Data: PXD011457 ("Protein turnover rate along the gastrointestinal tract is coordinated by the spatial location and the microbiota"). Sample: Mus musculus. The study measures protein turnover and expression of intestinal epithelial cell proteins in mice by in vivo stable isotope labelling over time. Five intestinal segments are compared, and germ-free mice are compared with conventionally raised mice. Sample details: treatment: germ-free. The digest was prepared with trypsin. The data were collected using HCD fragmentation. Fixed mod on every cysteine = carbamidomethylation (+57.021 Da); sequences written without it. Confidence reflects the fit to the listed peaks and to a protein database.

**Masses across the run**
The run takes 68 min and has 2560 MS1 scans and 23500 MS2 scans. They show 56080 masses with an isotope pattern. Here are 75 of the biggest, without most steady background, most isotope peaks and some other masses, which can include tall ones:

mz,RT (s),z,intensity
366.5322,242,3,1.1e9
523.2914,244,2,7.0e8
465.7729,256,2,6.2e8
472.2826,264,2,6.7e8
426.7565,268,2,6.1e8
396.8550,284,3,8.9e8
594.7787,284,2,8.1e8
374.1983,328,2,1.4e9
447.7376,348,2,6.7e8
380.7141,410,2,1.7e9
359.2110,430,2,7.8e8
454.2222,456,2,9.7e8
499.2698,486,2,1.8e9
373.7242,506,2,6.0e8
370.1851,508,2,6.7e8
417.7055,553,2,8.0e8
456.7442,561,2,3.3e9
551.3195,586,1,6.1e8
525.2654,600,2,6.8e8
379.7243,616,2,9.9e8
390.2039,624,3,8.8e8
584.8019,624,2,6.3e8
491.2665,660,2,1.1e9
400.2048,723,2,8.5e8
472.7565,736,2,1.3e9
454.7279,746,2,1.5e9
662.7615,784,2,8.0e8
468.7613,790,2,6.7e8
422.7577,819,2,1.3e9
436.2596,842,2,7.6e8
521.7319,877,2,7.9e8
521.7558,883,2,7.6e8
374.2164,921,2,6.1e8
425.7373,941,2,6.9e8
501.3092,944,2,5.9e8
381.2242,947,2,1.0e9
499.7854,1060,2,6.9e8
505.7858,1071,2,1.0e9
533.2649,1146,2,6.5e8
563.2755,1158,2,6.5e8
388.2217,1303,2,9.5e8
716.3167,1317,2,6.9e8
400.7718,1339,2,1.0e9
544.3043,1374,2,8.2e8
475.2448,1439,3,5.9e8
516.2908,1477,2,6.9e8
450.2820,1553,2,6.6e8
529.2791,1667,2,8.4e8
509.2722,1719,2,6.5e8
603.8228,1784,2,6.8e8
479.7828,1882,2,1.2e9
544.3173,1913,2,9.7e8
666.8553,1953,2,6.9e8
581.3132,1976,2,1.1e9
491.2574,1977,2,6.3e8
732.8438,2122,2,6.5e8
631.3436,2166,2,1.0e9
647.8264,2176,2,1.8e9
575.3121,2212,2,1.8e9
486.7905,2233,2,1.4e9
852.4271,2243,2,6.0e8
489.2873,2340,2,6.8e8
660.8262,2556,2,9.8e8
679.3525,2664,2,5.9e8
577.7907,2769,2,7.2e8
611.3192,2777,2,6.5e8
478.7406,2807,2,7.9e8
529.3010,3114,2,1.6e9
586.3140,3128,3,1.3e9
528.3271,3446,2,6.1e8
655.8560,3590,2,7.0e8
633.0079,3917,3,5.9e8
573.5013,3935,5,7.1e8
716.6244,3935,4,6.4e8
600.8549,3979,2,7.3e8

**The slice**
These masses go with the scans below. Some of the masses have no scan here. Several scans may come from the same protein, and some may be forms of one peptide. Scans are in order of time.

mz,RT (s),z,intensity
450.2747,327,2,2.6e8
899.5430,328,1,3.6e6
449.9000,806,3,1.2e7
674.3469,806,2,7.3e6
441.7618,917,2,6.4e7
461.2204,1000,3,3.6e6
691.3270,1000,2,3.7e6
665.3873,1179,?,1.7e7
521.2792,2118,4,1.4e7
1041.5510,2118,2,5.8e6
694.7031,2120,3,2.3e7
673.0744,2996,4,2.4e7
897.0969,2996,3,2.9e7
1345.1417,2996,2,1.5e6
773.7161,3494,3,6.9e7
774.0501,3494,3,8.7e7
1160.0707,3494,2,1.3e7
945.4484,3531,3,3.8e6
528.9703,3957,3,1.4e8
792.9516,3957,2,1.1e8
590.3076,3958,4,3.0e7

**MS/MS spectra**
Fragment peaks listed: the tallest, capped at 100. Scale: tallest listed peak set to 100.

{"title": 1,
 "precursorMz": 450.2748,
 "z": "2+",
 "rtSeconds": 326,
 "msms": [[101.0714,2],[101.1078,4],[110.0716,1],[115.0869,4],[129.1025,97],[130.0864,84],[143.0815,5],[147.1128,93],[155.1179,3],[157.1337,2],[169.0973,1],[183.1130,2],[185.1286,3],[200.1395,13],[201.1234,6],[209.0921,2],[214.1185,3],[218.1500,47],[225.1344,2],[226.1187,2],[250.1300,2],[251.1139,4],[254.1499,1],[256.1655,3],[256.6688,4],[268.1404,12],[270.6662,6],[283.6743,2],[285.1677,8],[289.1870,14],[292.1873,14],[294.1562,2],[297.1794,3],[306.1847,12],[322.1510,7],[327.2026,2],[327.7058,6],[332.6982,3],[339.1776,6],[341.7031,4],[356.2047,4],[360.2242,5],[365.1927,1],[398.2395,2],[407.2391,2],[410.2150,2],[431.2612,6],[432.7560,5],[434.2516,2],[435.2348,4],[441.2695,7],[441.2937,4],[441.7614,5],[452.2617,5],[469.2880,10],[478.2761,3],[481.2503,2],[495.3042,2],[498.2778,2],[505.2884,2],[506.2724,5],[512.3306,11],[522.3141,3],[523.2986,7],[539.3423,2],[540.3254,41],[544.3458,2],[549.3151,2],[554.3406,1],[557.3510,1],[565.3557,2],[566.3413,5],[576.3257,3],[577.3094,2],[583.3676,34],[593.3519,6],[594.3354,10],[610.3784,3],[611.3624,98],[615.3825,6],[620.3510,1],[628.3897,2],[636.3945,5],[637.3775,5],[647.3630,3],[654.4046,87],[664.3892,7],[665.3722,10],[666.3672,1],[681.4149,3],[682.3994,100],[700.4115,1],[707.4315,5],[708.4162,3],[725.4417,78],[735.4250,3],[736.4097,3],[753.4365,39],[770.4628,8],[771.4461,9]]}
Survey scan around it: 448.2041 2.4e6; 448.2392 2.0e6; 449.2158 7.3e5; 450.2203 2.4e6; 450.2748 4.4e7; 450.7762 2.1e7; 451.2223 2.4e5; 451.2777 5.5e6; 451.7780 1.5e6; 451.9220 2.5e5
Assignments: [(147.1128, "y1"), (218.1500, "y2"), (289.1870, "y3"), (360.2242, "y4"), (431.2612, "y5"), (544.3458, "y6"), (615.3825, "y7"), (285.1677, "b2"), (356.2047, "b3"), (469.2880, "b4"), (540.3254, "b5"), (270.6662, "b5 2+"), (611.3624, "b6"), (306.1847, "b6 2+"), (682.3994, "b7"), (341.7031, "b7 2+"), (753.4365, "b8"), (129.1025, "y1-H2O"), (130.0864, "y1-NH3"), (200.1395, "y2-H2O"), (201.1234, "y2-NH3"), (268.1404, "b2-NH3"), (339.1776, "b3-NH3"), (452.2617, "b4-NH3"), (522.3141, "b5-H2O"), (523.2986, "b5-NH3"), (593.3519, "b6-H2O"), (594.3354, "b6-NH3"), (297.1794, "b6-H2O 2+"), (664.3892, "b7-H2O"), (665.3722, "b7-NH3"), (332.6982, "b7-H2O 2+"), (735.4250, "b8-H2O"), (736.4097, "b8-NH3"), (101.0714, "a1"), (441.2937, "a4"), (512.3306, "a5"), (583.3676, "a6"), (654.4046, "a7"), (725.4417, "a8"), (441.2695, "parent-H2O 2+"), (441.7614, "parent-NH3 2+"), (115.0869, "internal-AA-CO"), (143.0815, "internal-AA"), (157.1337, "internal-AL-CO"), (185.1286, "internal-AL"), (214.1185, "internal-AAA"), (256.1655, "internal-ALA"), (327.2026, "internal-ALAA"), (101.1078, "Imm-K")]
Proposed peptide: QRALAAAAK (0.99)
Source protein: Myosin-11 (Myh11, O08638)

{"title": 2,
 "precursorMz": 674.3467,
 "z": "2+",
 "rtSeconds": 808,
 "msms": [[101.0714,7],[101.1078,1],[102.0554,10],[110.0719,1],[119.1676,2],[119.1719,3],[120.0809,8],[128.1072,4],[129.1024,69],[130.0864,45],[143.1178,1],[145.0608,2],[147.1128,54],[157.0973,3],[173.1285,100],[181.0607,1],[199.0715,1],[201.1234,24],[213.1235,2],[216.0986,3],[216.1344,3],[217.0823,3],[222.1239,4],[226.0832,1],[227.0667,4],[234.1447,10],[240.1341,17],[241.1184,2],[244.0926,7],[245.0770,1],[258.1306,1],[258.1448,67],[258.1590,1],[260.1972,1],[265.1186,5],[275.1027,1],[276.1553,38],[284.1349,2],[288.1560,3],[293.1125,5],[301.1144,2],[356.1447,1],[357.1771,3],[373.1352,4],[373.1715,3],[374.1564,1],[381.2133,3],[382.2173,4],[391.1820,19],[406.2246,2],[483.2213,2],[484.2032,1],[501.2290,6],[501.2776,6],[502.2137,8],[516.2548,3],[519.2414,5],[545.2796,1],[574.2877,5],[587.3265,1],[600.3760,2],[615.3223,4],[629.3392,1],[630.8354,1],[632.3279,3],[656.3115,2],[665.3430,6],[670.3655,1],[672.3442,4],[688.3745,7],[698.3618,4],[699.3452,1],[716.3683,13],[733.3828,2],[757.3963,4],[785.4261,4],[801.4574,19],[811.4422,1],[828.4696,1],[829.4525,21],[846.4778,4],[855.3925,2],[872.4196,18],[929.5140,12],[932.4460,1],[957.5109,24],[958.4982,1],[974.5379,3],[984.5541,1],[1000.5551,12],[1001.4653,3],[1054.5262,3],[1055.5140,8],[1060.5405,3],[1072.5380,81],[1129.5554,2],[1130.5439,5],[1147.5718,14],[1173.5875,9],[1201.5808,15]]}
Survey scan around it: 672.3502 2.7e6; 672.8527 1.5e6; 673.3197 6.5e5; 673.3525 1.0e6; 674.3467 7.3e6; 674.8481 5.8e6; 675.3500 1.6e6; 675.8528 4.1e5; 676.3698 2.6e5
Assignments: [(147.1128, "y1"), (276.1553, "y2"), (391.1820, "y3"), (519.2414, "y4"), (632.3279, "y5"), (1060.5405, "y9"), (1147.5718, "y10"), (574.2877, "y10 2+"), (630.8354, "y11 2+"), (201.1234, "b2"), (288.1560, "b3"), (501.2776, "b5"), (615.3223, "b6"), (716.3683, "b7"), (829.4525, "b8"), (957.5109, "b9"), (1072.5380, "b10"), (1201.5808, "b11"), (129.1024, "y1-H2O"), (130.0864, "y1-NH3"), (258.1448, "y2-H2O"), (373.1715, "y3-H2O"), (374.1564, "y3-NH3"), (501.2290, "y4-H2O"), (502.2137, "y4-NH3"), (1129.5554, "y10-H2O"), (1130.5439, "y10-NH3"), (698.3618, "b7-H2O"), (699.3452, "b7-NH3"), (811.4422, "b8-H2O"), (406.2246, "b8-H2O 2+"), (1054.5262, "b10-H2O"), (1055.5140, "b10-NH3"), (173.1285, "a2"), (587.3265, "a6"), (688.3745, "a7"), (801.4574, "a8"), (929.5140, "a9"), (1173.5875, "a11"), (665.3430, "parent-H2O 2+"), (145.0608, "internal-SG"), (216.0986, "internal-NT"), (217.0823, "internal-DE-CO"), (227.0667, "internal-DE-H2O"), (244.0926, "internal-QD"), (245.0770, "internal-DE"), (357.1771, "internal-LQD"), (373.1352, "internal-QDE"), (101.0714, "Imm-Q"), (101.1078, "Imm-K"), (102.0554, "Imm-E")]
Proposed peptide: SLSGRNTLQDEK (0.99)
Source protein: Myosin-11 (Myh11, O08638)

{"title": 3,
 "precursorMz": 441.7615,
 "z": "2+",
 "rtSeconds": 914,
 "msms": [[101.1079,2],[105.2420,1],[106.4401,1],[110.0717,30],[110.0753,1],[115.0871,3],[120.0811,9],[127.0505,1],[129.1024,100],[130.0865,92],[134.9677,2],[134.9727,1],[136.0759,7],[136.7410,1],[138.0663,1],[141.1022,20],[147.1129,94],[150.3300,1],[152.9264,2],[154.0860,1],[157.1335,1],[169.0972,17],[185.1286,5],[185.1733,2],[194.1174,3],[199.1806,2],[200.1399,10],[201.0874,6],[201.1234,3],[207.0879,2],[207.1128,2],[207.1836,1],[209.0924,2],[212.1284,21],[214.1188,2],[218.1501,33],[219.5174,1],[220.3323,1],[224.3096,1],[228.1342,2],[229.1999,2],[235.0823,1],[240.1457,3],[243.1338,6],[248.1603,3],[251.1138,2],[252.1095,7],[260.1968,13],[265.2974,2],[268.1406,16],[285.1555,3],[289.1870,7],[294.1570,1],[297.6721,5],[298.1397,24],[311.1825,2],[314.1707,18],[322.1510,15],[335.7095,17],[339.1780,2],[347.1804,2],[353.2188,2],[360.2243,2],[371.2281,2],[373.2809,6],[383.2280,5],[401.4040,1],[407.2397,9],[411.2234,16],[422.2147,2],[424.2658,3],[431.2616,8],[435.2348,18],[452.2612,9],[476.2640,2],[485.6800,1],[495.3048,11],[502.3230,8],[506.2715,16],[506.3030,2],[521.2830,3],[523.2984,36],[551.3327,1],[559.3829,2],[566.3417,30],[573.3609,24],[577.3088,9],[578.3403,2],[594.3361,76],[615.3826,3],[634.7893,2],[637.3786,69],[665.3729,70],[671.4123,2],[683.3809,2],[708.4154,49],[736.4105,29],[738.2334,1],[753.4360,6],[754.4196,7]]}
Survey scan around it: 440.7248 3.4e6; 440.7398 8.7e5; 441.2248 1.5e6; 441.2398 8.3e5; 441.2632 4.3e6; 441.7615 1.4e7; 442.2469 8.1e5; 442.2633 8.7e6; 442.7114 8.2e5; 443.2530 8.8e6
Compared with scan 1, this peptide measures about 17.03 Da lighter. The peaks in common include scan 1's y1, y2, y3, y4, y5 and y7. Shifted by that mass: that scan's b2 to 268.1406, b3 to 339.1780, b4 to 452.2612, b5 to 523.2984, b6 to 594.3361.
Assignments: [(147.1129, "y1"), (218.1501, "y2"), (289.1870, "y3"), (360.2243, "y4"), (431.2616, "y5"), (615.3826, "y7"), (268.1406, "b2"), (339.1780, "b3"), (452.2612, "b4"), (523.2984, "b5"), (594.3361, "b6"), (297.6721, "b6 2+"), (665.3729, "b7"), (736.4105, "b8"), (129.1024, "y1-H2O"), (130.0865, "y1-NH3"), (200.1399, "y2-H2O"), (201.1234, "y2-NH3"), (251.1138, "b2-NH3"), (322.1510, "b3-NH3"), (435.2348, "b4-NH3"), (506.2715, "b5-NH3"), (577.3088, "b6-NH3"), (240.1457, "a2"), (311.1825, "a3"), (424.2658, "a4"), (495.3048, "a5"), (566.3417, "a6"), (637.3786, "a7"), (708.4154, "a8"), (157.1335, "internal-AL-CO"), (185.1286, "internal-AL"), (214.1188, "internal-AAA"), (285.1555, "internal-AAAA"), (101.1079, "Imm-K")]
Proposed peptide: [Gln->pyro-Glu]-QRALAAAAK (0.99)
Source protein: Myosin-11 (Myh11, O08638)

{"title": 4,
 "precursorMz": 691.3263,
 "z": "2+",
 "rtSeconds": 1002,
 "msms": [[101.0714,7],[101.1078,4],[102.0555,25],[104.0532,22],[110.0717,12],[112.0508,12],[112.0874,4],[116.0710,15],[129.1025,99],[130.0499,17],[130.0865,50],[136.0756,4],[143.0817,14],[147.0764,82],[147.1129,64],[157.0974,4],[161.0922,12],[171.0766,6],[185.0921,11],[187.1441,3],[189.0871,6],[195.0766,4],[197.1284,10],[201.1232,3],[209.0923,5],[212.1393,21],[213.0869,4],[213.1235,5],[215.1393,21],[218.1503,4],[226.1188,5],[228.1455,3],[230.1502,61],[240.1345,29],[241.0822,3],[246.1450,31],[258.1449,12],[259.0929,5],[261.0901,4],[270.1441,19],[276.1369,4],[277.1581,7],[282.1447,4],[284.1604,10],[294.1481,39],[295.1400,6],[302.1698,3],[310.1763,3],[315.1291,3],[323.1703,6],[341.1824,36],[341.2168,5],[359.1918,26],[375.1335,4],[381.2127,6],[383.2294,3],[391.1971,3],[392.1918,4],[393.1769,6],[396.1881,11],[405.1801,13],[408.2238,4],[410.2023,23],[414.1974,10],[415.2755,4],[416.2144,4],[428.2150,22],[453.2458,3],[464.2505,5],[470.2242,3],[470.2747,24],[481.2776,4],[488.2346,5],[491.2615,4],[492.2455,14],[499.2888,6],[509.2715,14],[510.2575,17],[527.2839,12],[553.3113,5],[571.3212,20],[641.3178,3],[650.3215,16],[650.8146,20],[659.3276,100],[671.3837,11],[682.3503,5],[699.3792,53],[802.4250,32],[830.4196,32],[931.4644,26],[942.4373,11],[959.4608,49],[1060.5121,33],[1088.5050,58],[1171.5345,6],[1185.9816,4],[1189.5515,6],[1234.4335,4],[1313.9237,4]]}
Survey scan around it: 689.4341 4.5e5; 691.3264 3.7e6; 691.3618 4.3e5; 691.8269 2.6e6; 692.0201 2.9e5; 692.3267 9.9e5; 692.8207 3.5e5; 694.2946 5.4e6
Assignments: [(147.1129, "y1"), (294.1481, "y2"), (228.1455, "b2"), (470.2747, "b4"), (571.3212, "b5"), (699.3792, "b6"), (830.4196, "b7"), (959.4608, "b8"), (1088.5050, "b9"), (129.1025, "y1-H2O"), (130.0865, "y1-NH3"), (230.1502, "y2-CH4SO"), (276.1369, "y2-H2O"), (359.1918, "y3-CH4SO"), (405.1801, "y3-H2O"), (488.2346, "y4-CH4SO"), (453.2458, "b4-NH3"), (553.3113, "b5-H2O"), (277.1581, "b5-H2O 2+"), (682.3503, "b6-NH3"), (942.4373, "b8-NH3"), (1171.5345, "b10-CH4SO"), (671.3837, "a6"), (802.4250, "a7"), (931.4644, "a8"), (1060.5121, "a9"), (659.3276, "parent-CH4SO 2+"), (101.0714, "Imm-Q"), (101.1078, "Imm-K"), (102.0555, "Imm-E"), (104.0532, "Imm-M"), (112.0874, "Imm-R-NH3")]
Proposed peptide: RALETQMEEM[Oxidation]K (0.99)
Source protein: Myosin-11 (Myh11, O08638)

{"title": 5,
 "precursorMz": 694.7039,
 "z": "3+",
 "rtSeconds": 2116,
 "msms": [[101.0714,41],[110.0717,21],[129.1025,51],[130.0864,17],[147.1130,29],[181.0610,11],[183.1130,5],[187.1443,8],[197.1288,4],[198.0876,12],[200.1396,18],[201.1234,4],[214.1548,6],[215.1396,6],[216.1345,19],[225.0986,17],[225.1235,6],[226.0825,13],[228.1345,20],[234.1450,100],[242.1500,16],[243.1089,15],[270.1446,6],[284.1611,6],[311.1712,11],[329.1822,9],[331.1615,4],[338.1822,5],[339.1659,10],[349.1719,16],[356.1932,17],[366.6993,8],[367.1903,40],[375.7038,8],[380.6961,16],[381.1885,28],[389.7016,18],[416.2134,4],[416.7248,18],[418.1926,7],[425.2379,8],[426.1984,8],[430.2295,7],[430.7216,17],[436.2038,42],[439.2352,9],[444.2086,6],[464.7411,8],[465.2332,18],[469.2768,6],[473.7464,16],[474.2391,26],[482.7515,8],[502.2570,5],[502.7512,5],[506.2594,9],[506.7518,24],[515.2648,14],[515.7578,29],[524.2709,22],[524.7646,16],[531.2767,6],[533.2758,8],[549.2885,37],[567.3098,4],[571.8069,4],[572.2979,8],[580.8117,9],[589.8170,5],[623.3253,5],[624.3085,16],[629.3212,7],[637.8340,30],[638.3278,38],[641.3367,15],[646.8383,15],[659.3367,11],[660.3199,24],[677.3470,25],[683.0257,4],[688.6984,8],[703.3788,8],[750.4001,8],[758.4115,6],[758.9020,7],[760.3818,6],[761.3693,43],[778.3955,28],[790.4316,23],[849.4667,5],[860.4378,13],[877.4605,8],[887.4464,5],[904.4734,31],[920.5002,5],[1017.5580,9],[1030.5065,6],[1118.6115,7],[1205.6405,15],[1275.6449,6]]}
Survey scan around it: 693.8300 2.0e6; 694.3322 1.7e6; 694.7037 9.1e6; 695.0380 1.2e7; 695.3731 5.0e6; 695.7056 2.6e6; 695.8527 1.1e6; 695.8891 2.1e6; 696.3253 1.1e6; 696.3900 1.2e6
Assignments: [(147.1130, "y1"), (234.1450, "y2"), (349.1719, "y3"), (436.2038, "y4"), (549.2885, "y5"), (677.3470, "y6"), (790.4316, "y7"), (904.4734, "y8"), (1017.5580, "y9"), (1118.6115, "y10"), (1205.6405, "y11"), (920.5002, "y16 2+"), (243.1089, "b2"), (356.1932, "b3"), (641.3367, "b5"), (778.3955, "b6"), (389.7016, "b6 2+"), (877.4605, "b7"), (439.2352, "b7 2+"), (482.7515, "b8 2+"), (533.2758, "b9 2+"), (589.8170, "b10 2+"), (646.8383, "b11 2+"), (703.3788, "b12 2+"), (129.1025, "y1-H2O"), (130.0864, "y1-NH3"), (216.1345, "y2-H2O"), (331.1615, "y3-H2O"), (418.1926, "y4-H2O"), (531.2767, "y5-H2O"), (659.3367, "y6-H2O"), (660.3199, "y6-NH3"), (887.4464, "y8-NH3"), (225.0986, "b2-H2O"), (226.0825, "b2-NH3"), (338.1822, "b3-H2O"), (339.1659, "b3-NH3"), (623.3253, "b5-H2O"), (624.3085, "b5-NH3"), (760.3818, "b6-H2O"), (761.3693, "b6-NH3"), (380.6961, "b6-H2O 2+"), (381.1885, "b6-NH3 2+"), (860.4378, "b7-NH3"), (430.2295, "b7-H2O 2+"), (430.7216, "b7-NH3 2+"), (473.7464, "b8-H2O 2+"), (474.2391, "b8-NH3 2+"), (524.2709, "b9-H2O 2+"), (524.7646, "b9-NH3 2+"), (580.8117, "b10-H2O 2+"), (1275.6449, "b11-NH3"), (637.8340, "b11-H2O 2+"), (638.3278, "b11-NH3 2+"), (758.4115, "b13-H2O 2+"), (758.9020, "b13-NH3 2+"), (101.0714, "a1"), (750.4001, "a6"), (849.4667, "a7"), (688.6984, "parent-H2O 3+"), (183.1130, "internal-LS-H2O"), (187.1443, "internal-TL-CO"), (197.1288, "internal-TL-H2O"), (200.1396, "internal-NL-CO"), (201.1234, "internal-LS"), (214.1548, "internal-IQ-CO"), (215.1396, "internal-TL"), (228.1345, "internal-NL"), (242.1500, "internal-IQ"), (311.1712, "internal-TLN-H2O"), (329.1822, "internal-TLN"), (416.2134, "internal-STLN"), (444.2086, "internal-QLSD"), (469.2768, "internal-LNIQ"), (110.0717, "Imm-H")]
Proposed peptide: QNLERHVSTLNIQLSDSK (0.99)
Source protein: Myosin-11 (Myh11, O08638)

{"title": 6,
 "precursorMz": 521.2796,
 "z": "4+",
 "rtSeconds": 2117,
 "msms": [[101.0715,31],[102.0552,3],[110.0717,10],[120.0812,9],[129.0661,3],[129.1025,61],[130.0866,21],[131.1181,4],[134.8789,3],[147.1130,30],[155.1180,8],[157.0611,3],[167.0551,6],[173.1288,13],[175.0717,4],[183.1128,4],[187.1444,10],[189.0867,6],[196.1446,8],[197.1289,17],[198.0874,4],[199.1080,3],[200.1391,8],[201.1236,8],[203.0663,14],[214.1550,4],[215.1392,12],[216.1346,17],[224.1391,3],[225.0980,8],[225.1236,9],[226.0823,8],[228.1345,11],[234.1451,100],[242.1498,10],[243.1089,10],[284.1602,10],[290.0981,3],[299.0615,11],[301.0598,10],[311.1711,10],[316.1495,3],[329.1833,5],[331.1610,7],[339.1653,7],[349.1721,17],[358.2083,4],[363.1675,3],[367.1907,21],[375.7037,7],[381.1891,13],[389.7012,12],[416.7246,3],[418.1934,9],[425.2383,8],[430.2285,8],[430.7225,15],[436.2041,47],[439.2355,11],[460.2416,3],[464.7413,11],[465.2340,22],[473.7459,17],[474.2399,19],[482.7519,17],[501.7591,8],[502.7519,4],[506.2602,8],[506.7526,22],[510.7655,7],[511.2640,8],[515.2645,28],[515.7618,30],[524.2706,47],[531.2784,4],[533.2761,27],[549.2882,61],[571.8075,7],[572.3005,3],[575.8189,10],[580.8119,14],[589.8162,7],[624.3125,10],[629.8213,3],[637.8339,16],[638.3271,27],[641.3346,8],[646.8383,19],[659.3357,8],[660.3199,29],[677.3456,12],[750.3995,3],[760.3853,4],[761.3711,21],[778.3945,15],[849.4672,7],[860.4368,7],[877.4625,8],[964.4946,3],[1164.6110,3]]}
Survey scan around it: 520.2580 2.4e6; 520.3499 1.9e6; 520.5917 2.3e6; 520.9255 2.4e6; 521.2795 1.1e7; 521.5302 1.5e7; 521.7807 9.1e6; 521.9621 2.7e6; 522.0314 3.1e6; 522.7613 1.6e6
Same neutral mass as scan 5, at another charge and at about the same time. Shared peaks include that scan's b10 2+, b11 2+, y1, y2, y3, y4, y5 and y6.
Assignments: [(147.1130, "y1"), (234.1451, "y2"), (349.1721, "y3"), (436.2041, "y4"), (549.2882, "y5"), (677.3456, "y6"), (243.1089, "b2"), (641.3346, "b5"), (778.3945, "b6"), (389.7012, "b6 2+"), (877.4625, "b7"), (439.2355, "b7 2+"), (964.4946, "b8"), (482.7519, "b8 2+"), (533.2761, "b9 2+"), (589.8162, "b10 2+"), (646.8383, "b11 2+"), (129.1025, "y1-H2O"), (130.0866, "y1-NH3"), (216.1346, "y2-H2O"), (331.1610, "y3-H2O"), (418.1934, "y4-H2O"), (531.2784, "y5-H2O"), (659.3357, "y6-H2O"), (660.3199, "y6-NH3"), (225.0980, "b2-H2O"), (226.0823, "b2-NH3"), (339.1653, "b3-NH3"), (624.3125, "b5-NH3"), (760.3853, "b6-H2O"), (761.3711, "b6-NH3"), (381.1891, "b6-NH3 2+"), (860.4368, "b7-NH3"), (430.2285, "b7-H2O 2+"), (430.7225, "b7-NH3 2+"), (473.7459, "b8-H2O 2+"), (474.2399, "b8-NH3 2+"), (524.2706, "b9-H2O 2+"), (580.8119, "b10-H2O 2+"), (637.8339, "b11-H2O 2+"), (638.3271, "b11-NH3 2+"), (101.0715, "a1"), (750.3995, "a6"), (849.4672, "a7"), (173.1288, "internal-LS-CO"), (175.0717, "internal-SD-CO"), (183.1128, "internal-LS-H2O"), (187.1444, "internal-TL-CO"), (189.0867, "internal-ST"), (197.1289, "internal-TL-H2O"), (200.1391, "internal-NL-CO"), (201.1236, "internal-LS"), (203.0663, "internal-SD"), (214.1550, "internal-IQ-CO"), (215.1392, "internal-TL"), (228.1345, "internal-NL"), (242.1498, "internal-IQ"), (290.0981, "internal-SDS"), (311.1711, "internal-TLN-H2O"), (316.1495, "internal-LSD"), (329.1833, "internal-TLN"), (102.0552, "Imm-E"), (110.0717, "Imm-H")]
Proposed peptide: QNLERHVSTLNIQLSDSK (0.99)
Source protein: Myosin-11 (Myh11, O08638)

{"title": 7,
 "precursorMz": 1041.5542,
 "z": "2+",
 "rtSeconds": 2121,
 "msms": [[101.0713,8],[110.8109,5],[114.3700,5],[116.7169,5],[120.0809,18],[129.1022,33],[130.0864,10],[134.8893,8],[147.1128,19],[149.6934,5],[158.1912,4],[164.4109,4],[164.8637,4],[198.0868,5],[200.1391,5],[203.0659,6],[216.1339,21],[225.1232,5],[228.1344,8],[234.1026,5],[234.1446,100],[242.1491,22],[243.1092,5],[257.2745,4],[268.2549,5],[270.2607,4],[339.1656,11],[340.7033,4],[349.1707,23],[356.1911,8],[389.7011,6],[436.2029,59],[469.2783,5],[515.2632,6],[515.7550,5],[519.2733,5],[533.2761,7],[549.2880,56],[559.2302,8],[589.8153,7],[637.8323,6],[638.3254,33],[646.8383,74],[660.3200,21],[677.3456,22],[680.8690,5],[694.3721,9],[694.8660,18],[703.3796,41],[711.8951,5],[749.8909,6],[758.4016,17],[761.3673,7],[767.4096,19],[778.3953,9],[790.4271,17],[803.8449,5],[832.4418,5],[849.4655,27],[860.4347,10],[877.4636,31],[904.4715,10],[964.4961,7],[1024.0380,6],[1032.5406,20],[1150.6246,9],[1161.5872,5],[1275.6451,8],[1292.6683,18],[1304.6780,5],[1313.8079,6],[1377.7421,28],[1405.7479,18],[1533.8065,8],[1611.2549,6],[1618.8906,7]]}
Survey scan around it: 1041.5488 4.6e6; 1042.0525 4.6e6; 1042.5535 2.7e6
Same neutral mass as scan 5, at another charge and at about the same time. Recurring here: that scan's y1, y2, y3, y4, y5, y6, y7 and y8.
Assignments: [(147.1128, "y1"), (234.1446, "y2"), (349.1707, "y3"), (436.2029, "y4"), (549.2880, "y5"), (677.3456, "y6"), (790.4271, "y7"), (904.4715, "y8"), (243.1092, "b2"), (356.1911, "b3"), (778.3953, "b6"), (877.4636, "b7"), (964.4961, "b8"), (533.2761, "b9 2+"), (589.8153, "b10 2+"), (1292.6683, "b11"), (646.8383, "b11 2+"), (1405.7479, "b12"), (703.3796, "b12 2+"), (1533.8065, "b13"), (767.4096, "b13 2+"), (129.1022, "y1-H2O"), (130.0864, "y1-NH3"), (216.1339, "y2-H2O"), (660.3200, "y6-NH3"), (339.1656, "b3-NH3"), (761.3673, "b6-NH3"), (860.4347, "b7-NH3"), (1275.6451, "b11-NH3"), (637.8323, "b11-H2O 2+"), (638.3254, "b11-NH3 2+"), (694.3721, "b12-H2O 2+"), (694.8660, "b12-NH3 2+"), (758.4016, "b13-H2O 2+"), (101.0713, "a1"), (849.4655, "a7"), (1032.5406, "parent-H2O 2+"), (200.1391, "internal-NL-CO"), (203.0659, "internal-SD"), (228.1344, "internal-NL"), (242.1491, "internal-IQ"), (469.2783, "internal-LNIQ")]
Proposed peptide: QNLERHVSTLNIQLSDSK (0.99)
Source protein: Myosin-11 (Myh11, O08638)

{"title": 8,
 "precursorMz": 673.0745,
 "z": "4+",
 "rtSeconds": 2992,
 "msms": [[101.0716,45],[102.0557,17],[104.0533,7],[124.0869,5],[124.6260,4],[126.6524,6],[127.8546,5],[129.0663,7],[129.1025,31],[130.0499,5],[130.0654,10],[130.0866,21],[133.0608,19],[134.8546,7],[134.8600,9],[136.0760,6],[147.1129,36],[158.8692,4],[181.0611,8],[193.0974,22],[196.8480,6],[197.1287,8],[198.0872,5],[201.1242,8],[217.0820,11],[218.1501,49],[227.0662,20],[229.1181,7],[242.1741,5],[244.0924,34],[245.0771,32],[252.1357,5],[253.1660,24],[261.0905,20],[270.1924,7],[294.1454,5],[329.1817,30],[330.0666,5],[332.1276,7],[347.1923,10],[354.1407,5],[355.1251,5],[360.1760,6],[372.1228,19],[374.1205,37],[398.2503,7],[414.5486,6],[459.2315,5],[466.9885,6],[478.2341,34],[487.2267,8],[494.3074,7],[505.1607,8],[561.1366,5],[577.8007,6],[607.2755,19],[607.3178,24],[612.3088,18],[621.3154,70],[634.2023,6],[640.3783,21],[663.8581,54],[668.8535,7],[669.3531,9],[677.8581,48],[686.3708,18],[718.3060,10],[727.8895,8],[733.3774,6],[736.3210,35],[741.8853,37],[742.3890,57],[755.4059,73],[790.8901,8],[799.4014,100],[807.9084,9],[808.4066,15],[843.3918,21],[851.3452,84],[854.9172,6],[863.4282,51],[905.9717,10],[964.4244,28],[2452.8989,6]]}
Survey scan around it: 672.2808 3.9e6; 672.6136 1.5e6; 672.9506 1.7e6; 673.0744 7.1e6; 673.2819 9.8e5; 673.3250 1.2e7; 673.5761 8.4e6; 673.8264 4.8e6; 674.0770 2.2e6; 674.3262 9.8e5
Assignments: [(147.1129, "y1"), (218.1501, "y2"), (347.1923, "y3"), (478.2341, "y4"), (607.2755, "y5"), (736.3210, "y6"), (851.3452, "y7"), (964.4244, "y8"), (270.1924, "b2"), (398.2503, "b3"), (640.3783, "b5"), (755.4059, "b6"), (577.8007, "b9 2+"), (621.3154, "b10 2+"), (414.5486, "b10 3+"), (677.8581, "b11 2+"), (741.8853, "b12 2+"), (799.4014, "b13 2+"), (863.4282, "b14 2+"), (129.1025, "y1-H2O"), (130.0866, "y1-NH3"), (201.1242, "y2-NH3"), (329.1817, "y3-H2O"), (718.3060, "y6-H2O"), (253.1660, "b2-NH3"), (494.3074, "b4-NH3"), (612.3088, "b10-H2O 2+"), (668.8535, "b11-H2O 2+"), (733.3774, "b12-NH3 2+"), (790.8901, "b13-NH3 2+"), (854.9172, "b14-NH3 2+"), (217.0820, "internal-ED-CO"), (227.0662, "internal-ED-H2O"), (229.1181, "internal-LD"), (244.0924, "internal-QD"), (245.0771, "internal-ED"), (261.0905, "internal-EM"), (332.1276, "internal-MEA"), (374.1205, "internal-EDE"), (487.2267, "internal-ERNS"), (505.1607, "internal-DEEM"), (101.0716, "Imm-Q"), (102.0557, "Imm-E"), (104.0533, "Imm-M"), (669.3531, "b11-H2O 2+ M+1"), (742.3890, "b12 2+ M+1")]
Proposed peptide: LRQLEDERNSLQDQLDEEMEAK (0.99)
Source protein: Myosin-11 (Myh11, O08638)

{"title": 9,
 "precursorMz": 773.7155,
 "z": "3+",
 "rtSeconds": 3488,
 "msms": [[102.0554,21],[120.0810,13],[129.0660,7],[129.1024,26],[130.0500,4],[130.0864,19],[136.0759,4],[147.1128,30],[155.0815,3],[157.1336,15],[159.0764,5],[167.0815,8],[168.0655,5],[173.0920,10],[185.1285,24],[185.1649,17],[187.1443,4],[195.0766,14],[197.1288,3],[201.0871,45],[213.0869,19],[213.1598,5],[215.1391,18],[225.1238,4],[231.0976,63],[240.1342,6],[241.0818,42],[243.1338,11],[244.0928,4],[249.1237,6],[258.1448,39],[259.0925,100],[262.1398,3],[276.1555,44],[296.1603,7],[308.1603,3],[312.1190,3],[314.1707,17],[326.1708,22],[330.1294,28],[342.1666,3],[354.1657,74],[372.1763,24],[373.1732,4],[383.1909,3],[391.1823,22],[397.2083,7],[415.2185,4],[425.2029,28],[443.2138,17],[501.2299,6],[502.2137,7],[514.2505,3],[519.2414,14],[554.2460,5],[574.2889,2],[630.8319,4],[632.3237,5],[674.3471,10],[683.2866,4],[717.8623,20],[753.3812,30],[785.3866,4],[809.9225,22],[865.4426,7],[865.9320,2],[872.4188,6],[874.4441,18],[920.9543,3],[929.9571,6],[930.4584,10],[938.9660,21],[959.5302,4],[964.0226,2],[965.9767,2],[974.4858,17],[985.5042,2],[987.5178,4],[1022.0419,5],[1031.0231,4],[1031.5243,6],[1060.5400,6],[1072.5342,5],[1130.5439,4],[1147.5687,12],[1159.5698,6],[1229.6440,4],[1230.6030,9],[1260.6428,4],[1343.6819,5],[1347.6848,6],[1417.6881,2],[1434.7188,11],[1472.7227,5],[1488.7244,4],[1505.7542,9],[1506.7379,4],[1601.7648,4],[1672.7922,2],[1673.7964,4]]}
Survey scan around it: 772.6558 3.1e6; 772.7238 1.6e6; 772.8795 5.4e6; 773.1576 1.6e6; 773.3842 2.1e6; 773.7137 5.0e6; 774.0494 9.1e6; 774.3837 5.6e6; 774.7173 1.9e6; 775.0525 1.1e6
Compared with scan 2, this peptide measures about 971.45 Da heavier. Shared peaks include scan 2's y2, y3, y4, y5, y9, y10, y10 2+ and y11 2+. Moved by the same mass: scan 2's b5 to 1472.7227 (b14 here).
Assignments: [(147.1128, "y1"), (276.1555, "y2"), (391.1823, "y3"), (519.2414, "y4"), (632.3237, "y5"), (1060.5400, "y9"), (1147.5687, "y10"), (574.2889, "y10 2+"), (1260.6428, "y11"), (630.8319, "y11 2+"), (1347.6848, "y12"), (674.3471, "y12 2+"), (1434.7188, "y13"), (717.8623, "y13 2+"), (1505.7542, "y14"), (753.3812, "y14 2+"), (809.9225, "y15 2+"), (874.4441, "y16 2+"), (938.9660, "y17 2+"), (974.4858, "y18 2+"), (1031.0231, "y19 2+"), (259.0925, "b2"), (372.1763, "b3"), (443.2138, "b4"), (1472.7227, "b14"), (129.1024, "y1-H2O"), (130.0864, "y1-NH3"), (258.1448, "y2-H2O"), (373.1732, "y3-H2O"), (501.2299, "y4-H2O"), (502.2137, "y4-NH3"), (985.5042, "y8-H2O"), (1130.5439, "y10-NH3"), (1417.6881, "y13-NH3"), (1488.7244, "y14-NH3"), (865.4426, "y16-H2O 2+"), (865.9320, "y16-NH3 2+"), (929.9571, "y17-H2O 2+"), (930.4584, "y17-NH3 2+"), (965.9767, "y18-NH3 2+"), (241.0818, "b2-H2O"), (354.1657, "b3-H2O"), (425.2029, "b4-H2O"), (554.2460, "b5-H2O"), (683.2866, "b6-H2O"), (102.0554, "a1"), (231.0976, "a2"), (415.2185, "a4"), (157.1336, "internal-LA-CO"), (159.0764, "internal-AS"), (173.0920, "internal-AE-CO"), (185.1285, "internal-LA"), (187.1443, "internal-TL-CO"), (197.1288, "internal-TL-H2O"), (201.0871, "internal-AE"), (215.1391, "internal-TL"), (225.1238, "internal-EL-H2O"), (243.1338, "internal-EL"), (244.0928, "internal-QD"), (296.1603, "internal-ELA-H2O"), (312.1190, "internal-AEE-H2O"), (314.1707, "internal-ELA"), (330.1294, "internal-AEE"), (1031.5243, "y19 2+ M+1")]
Proposed peptide: EELAEELASSLSGRNTLQDEK (0.99)
Source protein: Myosin-11 (Myh11, O08638)

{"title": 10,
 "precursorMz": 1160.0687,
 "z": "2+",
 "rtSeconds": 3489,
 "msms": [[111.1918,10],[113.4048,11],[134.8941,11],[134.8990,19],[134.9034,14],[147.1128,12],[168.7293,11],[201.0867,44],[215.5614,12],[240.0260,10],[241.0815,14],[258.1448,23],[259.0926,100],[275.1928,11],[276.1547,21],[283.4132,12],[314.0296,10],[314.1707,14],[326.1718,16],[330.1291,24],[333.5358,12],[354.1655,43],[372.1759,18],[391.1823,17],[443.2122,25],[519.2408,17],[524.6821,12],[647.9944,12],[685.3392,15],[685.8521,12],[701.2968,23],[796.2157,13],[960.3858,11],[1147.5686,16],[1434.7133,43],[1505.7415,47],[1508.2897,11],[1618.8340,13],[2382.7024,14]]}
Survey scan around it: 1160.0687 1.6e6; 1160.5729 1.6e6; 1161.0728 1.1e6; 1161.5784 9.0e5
Same neutral mass as scan 9, in a different charge state and at about the same time. Shared peaks include that scan's b4, y1, y2, y3, y4, y10, y13 and y14.
Assignments: [(147.1128, "y1"), (276.1547, "y2"), (391.1823, "y3"), (519.2408, "y4"), (1147.5686, "y10"), (1434.7133, "y13"), (1505.7415, "y14"), (1618.8340, "y15"), (259.0926, "b2"), (372.1759, "b3"), (443.2122, "b4"), (701.2968, "b6"), (258.1448, "y2-H2O"), (241.0815, "b2-H2O"), (354.1655, "b3-H2O"), (201.0867, "internal-AE"), (314.1707, "internal-ELA"), (330.1291, "internal-AEE")]
Proposed peptide: EELAEELASSLSGRNTLQDEK (0.99)
Source protein: Myosin-11 (Myh11, O08638)

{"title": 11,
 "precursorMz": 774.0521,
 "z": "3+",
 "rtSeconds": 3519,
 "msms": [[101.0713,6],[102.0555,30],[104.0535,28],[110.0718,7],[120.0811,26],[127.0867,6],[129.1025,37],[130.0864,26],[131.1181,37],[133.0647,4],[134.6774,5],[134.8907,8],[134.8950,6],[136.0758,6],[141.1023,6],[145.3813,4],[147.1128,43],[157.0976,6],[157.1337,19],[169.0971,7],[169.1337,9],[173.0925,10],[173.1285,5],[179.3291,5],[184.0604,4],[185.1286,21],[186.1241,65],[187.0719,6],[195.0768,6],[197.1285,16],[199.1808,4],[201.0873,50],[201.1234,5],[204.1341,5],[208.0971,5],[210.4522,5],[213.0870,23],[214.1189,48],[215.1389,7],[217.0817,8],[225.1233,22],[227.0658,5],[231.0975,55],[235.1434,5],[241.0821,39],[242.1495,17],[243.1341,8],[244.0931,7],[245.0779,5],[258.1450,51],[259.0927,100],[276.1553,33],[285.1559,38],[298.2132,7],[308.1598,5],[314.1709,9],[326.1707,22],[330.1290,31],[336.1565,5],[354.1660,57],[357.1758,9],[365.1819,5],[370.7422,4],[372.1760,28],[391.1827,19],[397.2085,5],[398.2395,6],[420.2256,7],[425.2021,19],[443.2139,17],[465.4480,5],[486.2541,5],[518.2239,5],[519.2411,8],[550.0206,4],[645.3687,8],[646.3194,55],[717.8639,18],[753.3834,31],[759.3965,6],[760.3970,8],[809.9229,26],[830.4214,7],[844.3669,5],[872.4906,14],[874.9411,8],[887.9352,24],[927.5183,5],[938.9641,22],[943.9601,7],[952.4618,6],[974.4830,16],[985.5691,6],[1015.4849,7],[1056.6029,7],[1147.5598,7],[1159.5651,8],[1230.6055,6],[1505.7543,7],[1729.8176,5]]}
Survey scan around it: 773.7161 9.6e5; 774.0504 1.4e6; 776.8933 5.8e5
Assignments: [(147.1128, "y1"), (276.1553, "y2"), (391.1827, "y3"), (519.2411, "y4"), (1147.5598, "y10"), (717.8639, "y13 2+"), (1505.7543, "y14"), (753.3834, "y14 2+"), (809.9229, "y15 2+"), (938.9641, "y17 2+"), (974.4830, "y18 2+"), (259.0927, "b2"), (372.1760, "b3"), (443.2139, "b4"), (129.1025, "y1-H2O"), (130.0864, "y1-NH3"), (258.1450, "y2-H2O"), (241.0821, "b2-H2O"), (354.1660, "b3-H2O"), (425.2021, "b4-H2O"), (102.0555, "a1"), (231.0975, "a2"), (157.1337, "internal-LA-CO"), (173.0925, "internal-AE-CO"), (173.1285, "internal-SL-CO"), (185.1286, "internal-LA"), (197.1285, "internal-TL-H2O"), (201.0873, "internal-AE"), (201.1234, "internal-SL"), (215.1389, "internal-TL"), (217.0817, "internal-DE-CO"), (225.1233, "internal-EL-H2O"), (227.0658, "internal-DE-H2O"), (242.1495, "internal-LQ"), (243.1341, "internal-EL"), (244.0931, "internal-QD"), (245.0779, "internal-DE"), (314.1709, "internal-ELA"), (330.1290, "internal-AEE"), (357.1758, "internal-LQD"), (101.0713, "Imm-Q")]
Proposed peptide: EELAEELASSLSGRNTLQDEK selected as M+1 (0.99)
Source protein: Myosin-11 (Myh11, O08638)

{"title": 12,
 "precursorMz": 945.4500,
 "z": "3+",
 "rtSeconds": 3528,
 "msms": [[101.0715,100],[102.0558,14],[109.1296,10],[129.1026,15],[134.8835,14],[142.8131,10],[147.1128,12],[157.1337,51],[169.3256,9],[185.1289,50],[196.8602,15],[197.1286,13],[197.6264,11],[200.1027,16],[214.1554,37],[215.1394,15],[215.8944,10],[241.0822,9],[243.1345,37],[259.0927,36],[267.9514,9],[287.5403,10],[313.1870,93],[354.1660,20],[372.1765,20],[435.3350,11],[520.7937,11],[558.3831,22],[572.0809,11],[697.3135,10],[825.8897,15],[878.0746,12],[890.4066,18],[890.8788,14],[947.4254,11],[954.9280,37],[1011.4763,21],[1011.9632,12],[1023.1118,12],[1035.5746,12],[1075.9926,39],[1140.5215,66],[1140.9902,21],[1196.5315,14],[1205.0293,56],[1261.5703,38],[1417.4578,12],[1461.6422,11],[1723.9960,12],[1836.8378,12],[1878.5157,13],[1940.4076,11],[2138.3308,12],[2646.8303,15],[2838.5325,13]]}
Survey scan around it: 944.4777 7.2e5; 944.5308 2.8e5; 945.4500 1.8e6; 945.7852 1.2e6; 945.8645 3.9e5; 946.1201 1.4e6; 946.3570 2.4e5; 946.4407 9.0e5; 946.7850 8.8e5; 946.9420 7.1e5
Assignments: [(147.1128, "y1"), (558.3831, "y4"), (825.8897, "y14 2+"), (890.4066, "y15 2+"), (954.9280, "y16 2+"), (1011.4763, "y17 2+"), (1075.9926, "y18 2+"), (1140.5215, "y19 2+"), (1205.0293, "y20 2+"), (1261.5703, "y21 2+"), (185.1289, "b2"), (313.1870, "b3"), (129.1026, "y1-H2O"), (1196.5315, "y20-NH3 2+"), (157.1337, "a2"), (200.1027, "internal-AQ"), (215.1394, "internal-LE-CO"), (241.0822, "internal-EE-H2O"), (243.1345, "internal-LE"), (259.0927, "internal-EE"), (354.1660, "internal-LEE-H2O"), (372.1765, "internal-LEE"), (101.0715, "Imm-Q"), (102.0558, "Imm-E")]
Proposed peptide: IAQLEEELEEEQGNMEAMSDRVRK (0.90)
Source protein: Myosin-11 (Myh11, O08638)

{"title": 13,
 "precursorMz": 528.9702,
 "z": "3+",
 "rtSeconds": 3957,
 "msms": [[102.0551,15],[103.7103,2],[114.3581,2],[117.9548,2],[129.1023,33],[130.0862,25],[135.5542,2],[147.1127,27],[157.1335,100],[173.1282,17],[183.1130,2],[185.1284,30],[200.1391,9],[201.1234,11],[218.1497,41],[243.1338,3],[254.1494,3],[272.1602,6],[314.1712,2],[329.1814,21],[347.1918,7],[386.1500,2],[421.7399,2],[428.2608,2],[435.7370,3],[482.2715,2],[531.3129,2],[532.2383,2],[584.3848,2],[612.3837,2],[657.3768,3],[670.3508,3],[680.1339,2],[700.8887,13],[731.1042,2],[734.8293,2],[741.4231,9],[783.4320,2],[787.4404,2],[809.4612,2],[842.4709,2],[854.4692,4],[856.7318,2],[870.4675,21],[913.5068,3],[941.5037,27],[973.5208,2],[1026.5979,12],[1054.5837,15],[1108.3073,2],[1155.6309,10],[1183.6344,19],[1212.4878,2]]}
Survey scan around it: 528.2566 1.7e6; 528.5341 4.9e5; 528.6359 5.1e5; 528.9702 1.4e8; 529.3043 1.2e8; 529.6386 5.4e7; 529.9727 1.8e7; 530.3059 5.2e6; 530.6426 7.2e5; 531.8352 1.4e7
Assignments: [(147.1127, "y1"), (218.1497, "y2"), (347.1918, "y3"), (531.3129, "y5"), (973.5208, "y9"), (657.3768, "y12 2+"), (700.8887, "y13 2+"), (185.1284, "b2"), (272.1602, "b3"), (612.3837, "b6"), (1054.5837, "b10"), (129.1023, "y1-H2O"), (130.0862, "y1-NH3"), (200.1391, "y2-H2O"), (201.1234, "y2-NH3"), (329.1814, "y3-H2O"), (1183.6344, "y11-NH3"), (254.1494, "b3-H2O"), (157.1335, "a2"), (584.3848, "a6"), (1026.5979, "a10"), (243.1338, "internal-LE"), (314.1712, "internal-ALE"), (428.2608, "internal-SLAR"), (102.0551, "Imm-E")]
Proposed peptide: ALSLARALEEALEAK (0.99)
Source protein: Myosin-11 (Myh11, O08638) (or a close relative)

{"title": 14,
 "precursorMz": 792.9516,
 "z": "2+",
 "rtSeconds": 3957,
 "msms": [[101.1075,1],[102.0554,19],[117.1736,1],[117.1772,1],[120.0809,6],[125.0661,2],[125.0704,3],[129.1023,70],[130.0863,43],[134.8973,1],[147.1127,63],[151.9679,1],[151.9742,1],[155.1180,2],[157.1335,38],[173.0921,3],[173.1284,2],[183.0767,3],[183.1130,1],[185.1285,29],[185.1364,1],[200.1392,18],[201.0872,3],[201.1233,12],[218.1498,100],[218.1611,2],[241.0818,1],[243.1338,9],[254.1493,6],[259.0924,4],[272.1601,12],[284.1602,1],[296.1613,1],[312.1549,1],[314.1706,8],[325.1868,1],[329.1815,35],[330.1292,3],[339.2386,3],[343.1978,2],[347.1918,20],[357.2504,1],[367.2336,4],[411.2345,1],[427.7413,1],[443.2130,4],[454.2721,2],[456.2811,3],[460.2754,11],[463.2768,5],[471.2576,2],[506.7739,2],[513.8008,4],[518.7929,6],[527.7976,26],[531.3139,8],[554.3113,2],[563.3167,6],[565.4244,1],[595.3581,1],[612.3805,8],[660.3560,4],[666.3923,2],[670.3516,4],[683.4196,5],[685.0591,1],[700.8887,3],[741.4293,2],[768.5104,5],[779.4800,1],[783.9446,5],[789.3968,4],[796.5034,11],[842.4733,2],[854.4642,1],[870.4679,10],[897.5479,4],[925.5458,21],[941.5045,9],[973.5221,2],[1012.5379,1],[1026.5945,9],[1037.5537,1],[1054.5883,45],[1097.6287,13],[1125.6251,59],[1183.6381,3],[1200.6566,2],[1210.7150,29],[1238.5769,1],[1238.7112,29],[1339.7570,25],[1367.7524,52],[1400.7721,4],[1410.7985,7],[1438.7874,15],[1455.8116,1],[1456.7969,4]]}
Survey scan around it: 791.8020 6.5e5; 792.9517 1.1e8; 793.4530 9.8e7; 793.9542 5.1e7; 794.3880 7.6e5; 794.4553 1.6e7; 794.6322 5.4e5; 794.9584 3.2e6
Same neutral mass as scan 13, in a different charge state and at about the same time. Shared peaks include that scan's b6, b10, y1, y2, y3, y5, y9 and y13 2+.
Assignments: [(147.1127, "y1"), (218.1498, "y2"), (347.1918, "y3"), (460.2754, "y4"), (531.3139, "y5"), (660.3560, "y6"), (789.3968, "y7"), (973.5221, "y9"), (1200.6566, "y11"), (1400.7721, "y13"), (700.8887, "y13 2+"), (185.1285, "b2"), (272.1601, "b3"), (456.2811, "b5"), (612.3805, "b6"), (683.4196, "b7"), (796.5034, "b8"), (925.5458, "b9"), (463.2768, "b9 2+"), (1054.5883, "b10"), (527.7976, "b10 2+"), (1125.6251, "b11"), (563.3167, "b11 2+"), (1238.7112, "b12"), (1367.7524, "b13"), (1438.7874, "b14"), (129.1023, "y1-H2O"), (130.0863, "y1-NH3"), (200.1392, "y2-H2O"), (201.1233, "y2-NH3"), (329.1815, "y3-H2O"), (1183.6381, "y11-NH3"), (254.1493, "b3-H2O"), (367.2336, "b4-H2O"), (595.3581, "b6-NH3"), (666.3923, "b7-NH3"), (779.4800, "b8-NH3"), (454.2721, "b9-H2O 2+"), (1037.5537, "b10-NH3"), (518.7929, "b10-H2O 2+"), (554.3113, "b11-H2O 2+"), (157.1335, "a2"), (768.5104, "a8"), (897.5479, "a9"), (1026.5945, "a10"), (1097.6287, "a11"), (1210.7150, "a12"), (1339.7570, "a13"), (1410.7985, "a14"), (783.9446, "parent-H2O 2+"), (173.0921, "internal-EA-CO"), (183.0767, "internal-EA-H2O"), (201.0872, "internal-EA"), (241.0818, "internal-EE-H2O"), (243.1338, "internal-LE"), (259.0924, "internal-EE"), (296.1613, "internal-ALE-H2O"), (314.1706, "internal-ALE"), (330.1292, "internal-EEA"), (443.2130, "internal-ALEE"), (101.1075, "Imm-K"), (102.0554, "Imm-E")]
Proposed peptide: ALSLARALEEALEAK (0.99)
Source protein: Myosin-11 (Myh11, O08638) (or a close relative)

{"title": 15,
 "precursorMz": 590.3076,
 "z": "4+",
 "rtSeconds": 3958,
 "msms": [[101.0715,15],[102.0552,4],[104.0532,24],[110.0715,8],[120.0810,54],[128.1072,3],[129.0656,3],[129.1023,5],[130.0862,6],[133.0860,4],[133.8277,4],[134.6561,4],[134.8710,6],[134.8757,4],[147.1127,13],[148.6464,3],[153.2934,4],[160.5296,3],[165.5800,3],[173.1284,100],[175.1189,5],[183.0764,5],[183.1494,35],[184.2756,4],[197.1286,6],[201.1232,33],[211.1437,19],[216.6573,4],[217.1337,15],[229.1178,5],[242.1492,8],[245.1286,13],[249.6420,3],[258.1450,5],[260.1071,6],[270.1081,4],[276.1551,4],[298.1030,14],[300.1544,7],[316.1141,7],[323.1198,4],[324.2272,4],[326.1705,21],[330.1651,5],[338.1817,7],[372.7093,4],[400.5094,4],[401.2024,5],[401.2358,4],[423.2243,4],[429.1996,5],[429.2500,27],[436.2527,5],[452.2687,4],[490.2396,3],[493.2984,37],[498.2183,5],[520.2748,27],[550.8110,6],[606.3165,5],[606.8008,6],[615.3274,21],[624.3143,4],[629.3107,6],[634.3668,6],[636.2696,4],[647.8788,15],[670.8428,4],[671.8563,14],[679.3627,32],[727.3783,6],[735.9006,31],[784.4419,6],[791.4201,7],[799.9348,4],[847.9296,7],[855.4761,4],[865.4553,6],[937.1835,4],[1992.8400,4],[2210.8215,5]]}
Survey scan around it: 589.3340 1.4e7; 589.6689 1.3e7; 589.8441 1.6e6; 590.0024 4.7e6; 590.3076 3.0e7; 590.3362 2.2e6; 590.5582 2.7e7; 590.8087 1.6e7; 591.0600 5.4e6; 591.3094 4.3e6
Assignments: [(147.1127, "y1"), (401.2358, "y7 2+"), (493.2984, "y9 2+"), (550.8110, "y10 2+"), (615.3274, "y11 2+"), (679.3627, "y12 2+"), (735.9006, "y13 2+"), (799.9348, "y14 2+"), (865.4553, "y15 2+"), (201.1232, "b2"), (330.1651, "b3"), (401.2024, "b4"), (629.3107, "b6"), (129.1023, "y1-H2O"), (130.0862, "y1-NH3"), (784.4419, "y7-NH3"), (855.4761, "y8-NH3"), (670.8428, "y12-NH3 2+"), (791.4201, "y14-NH3 2+"), (498.2183, "b5-H2O"), (173.1284, "a2"), (229.1178, "internal-DL"), (242.1492, "internal-QL"), (260.1071, "internal-MQ"), (298.1030, "internal-EAD-H2O"), (300.1544, "internal-ADL"), (316.1141, "internal-EAD"), (429.1996, "internal-LEAD"), (101.0715, "Imm-Q"), (102.0552, "Imm-E"), (104.0532, "Imm-M")]
Proposed peptide: SLEADLMQLQEDLAAAERARK (0.99)
Source protein: Myosin-11 (Myh11, O08638)

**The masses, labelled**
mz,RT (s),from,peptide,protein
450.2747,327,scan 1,QRALAAAAK,Myh11
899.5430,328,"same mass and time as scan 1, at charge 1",QRALAAAAK,Myh11
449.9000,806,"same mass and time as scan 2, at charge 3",SLSGRNTLQDEK,Myh11
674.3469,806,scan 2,SLSGRNTLQDEK,Myh11
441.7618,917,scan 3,[Gln->pyro-Glu]-QRALAAAAK,Myh11
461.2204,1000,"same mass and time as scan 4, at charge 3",RALETQMEEM[Oxidation]K,Myh11
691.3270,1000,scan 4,RALETQMEEM[Oxidation]K,Myh11
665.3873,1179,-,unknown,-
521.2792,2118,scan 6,QNLERHVSTLNIQLSDSK,Myh11
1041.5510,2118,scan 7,QNLERHVSTLNIQLSDSK,Myh11
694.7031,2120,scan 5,QNLERHVSTLNIQLSDSK,Myh11
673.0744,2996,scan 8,LRQLEDERNSLQDQLDEEMEAK,Myh11
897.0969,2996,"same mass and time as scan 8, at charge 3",LRQLEDERNSLQDQLDEEMEAK,Myh11
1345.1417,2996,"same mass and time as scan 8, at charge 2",LRQLEDERNSLQDQLDEEMEAK,Myh11
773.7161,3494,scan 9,EELAEELASSLSGRNTLQDEK,Myh11
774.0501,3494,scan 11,EELAEELASSLSGRNTLQDEK selected as M+1,Myh11
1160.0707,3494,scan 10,EELAEELASSLSGRNTLQDEK,Myh11
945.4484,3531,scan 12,IAQLEEELEEEQGNMEAMSDRVRK,Myh11
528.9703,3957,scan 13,ALSLARALEEALEAK,Myh11 (or a close relative)
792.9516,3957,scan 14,ALSLARALEEALEAK,Myh11 (or a close relative)
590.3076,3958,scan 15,SLEADLMQLQEDLAAAERARK,Myh11

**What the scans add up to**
- Scans 1, 2, 3, 4, 5, 6, 7, 8, 9, 10, 11, 12, 13, 14 and 15: 9 peptides of Myosin-11 (Myh11, O08638). These scans cover residues 1338-1377, 1485-1499, 1535-1545, 1611-1619, 1684-1704, 1711-1731 and 1738-1761 of its 1972 residues. 1 of the peptides could also come from a close relative.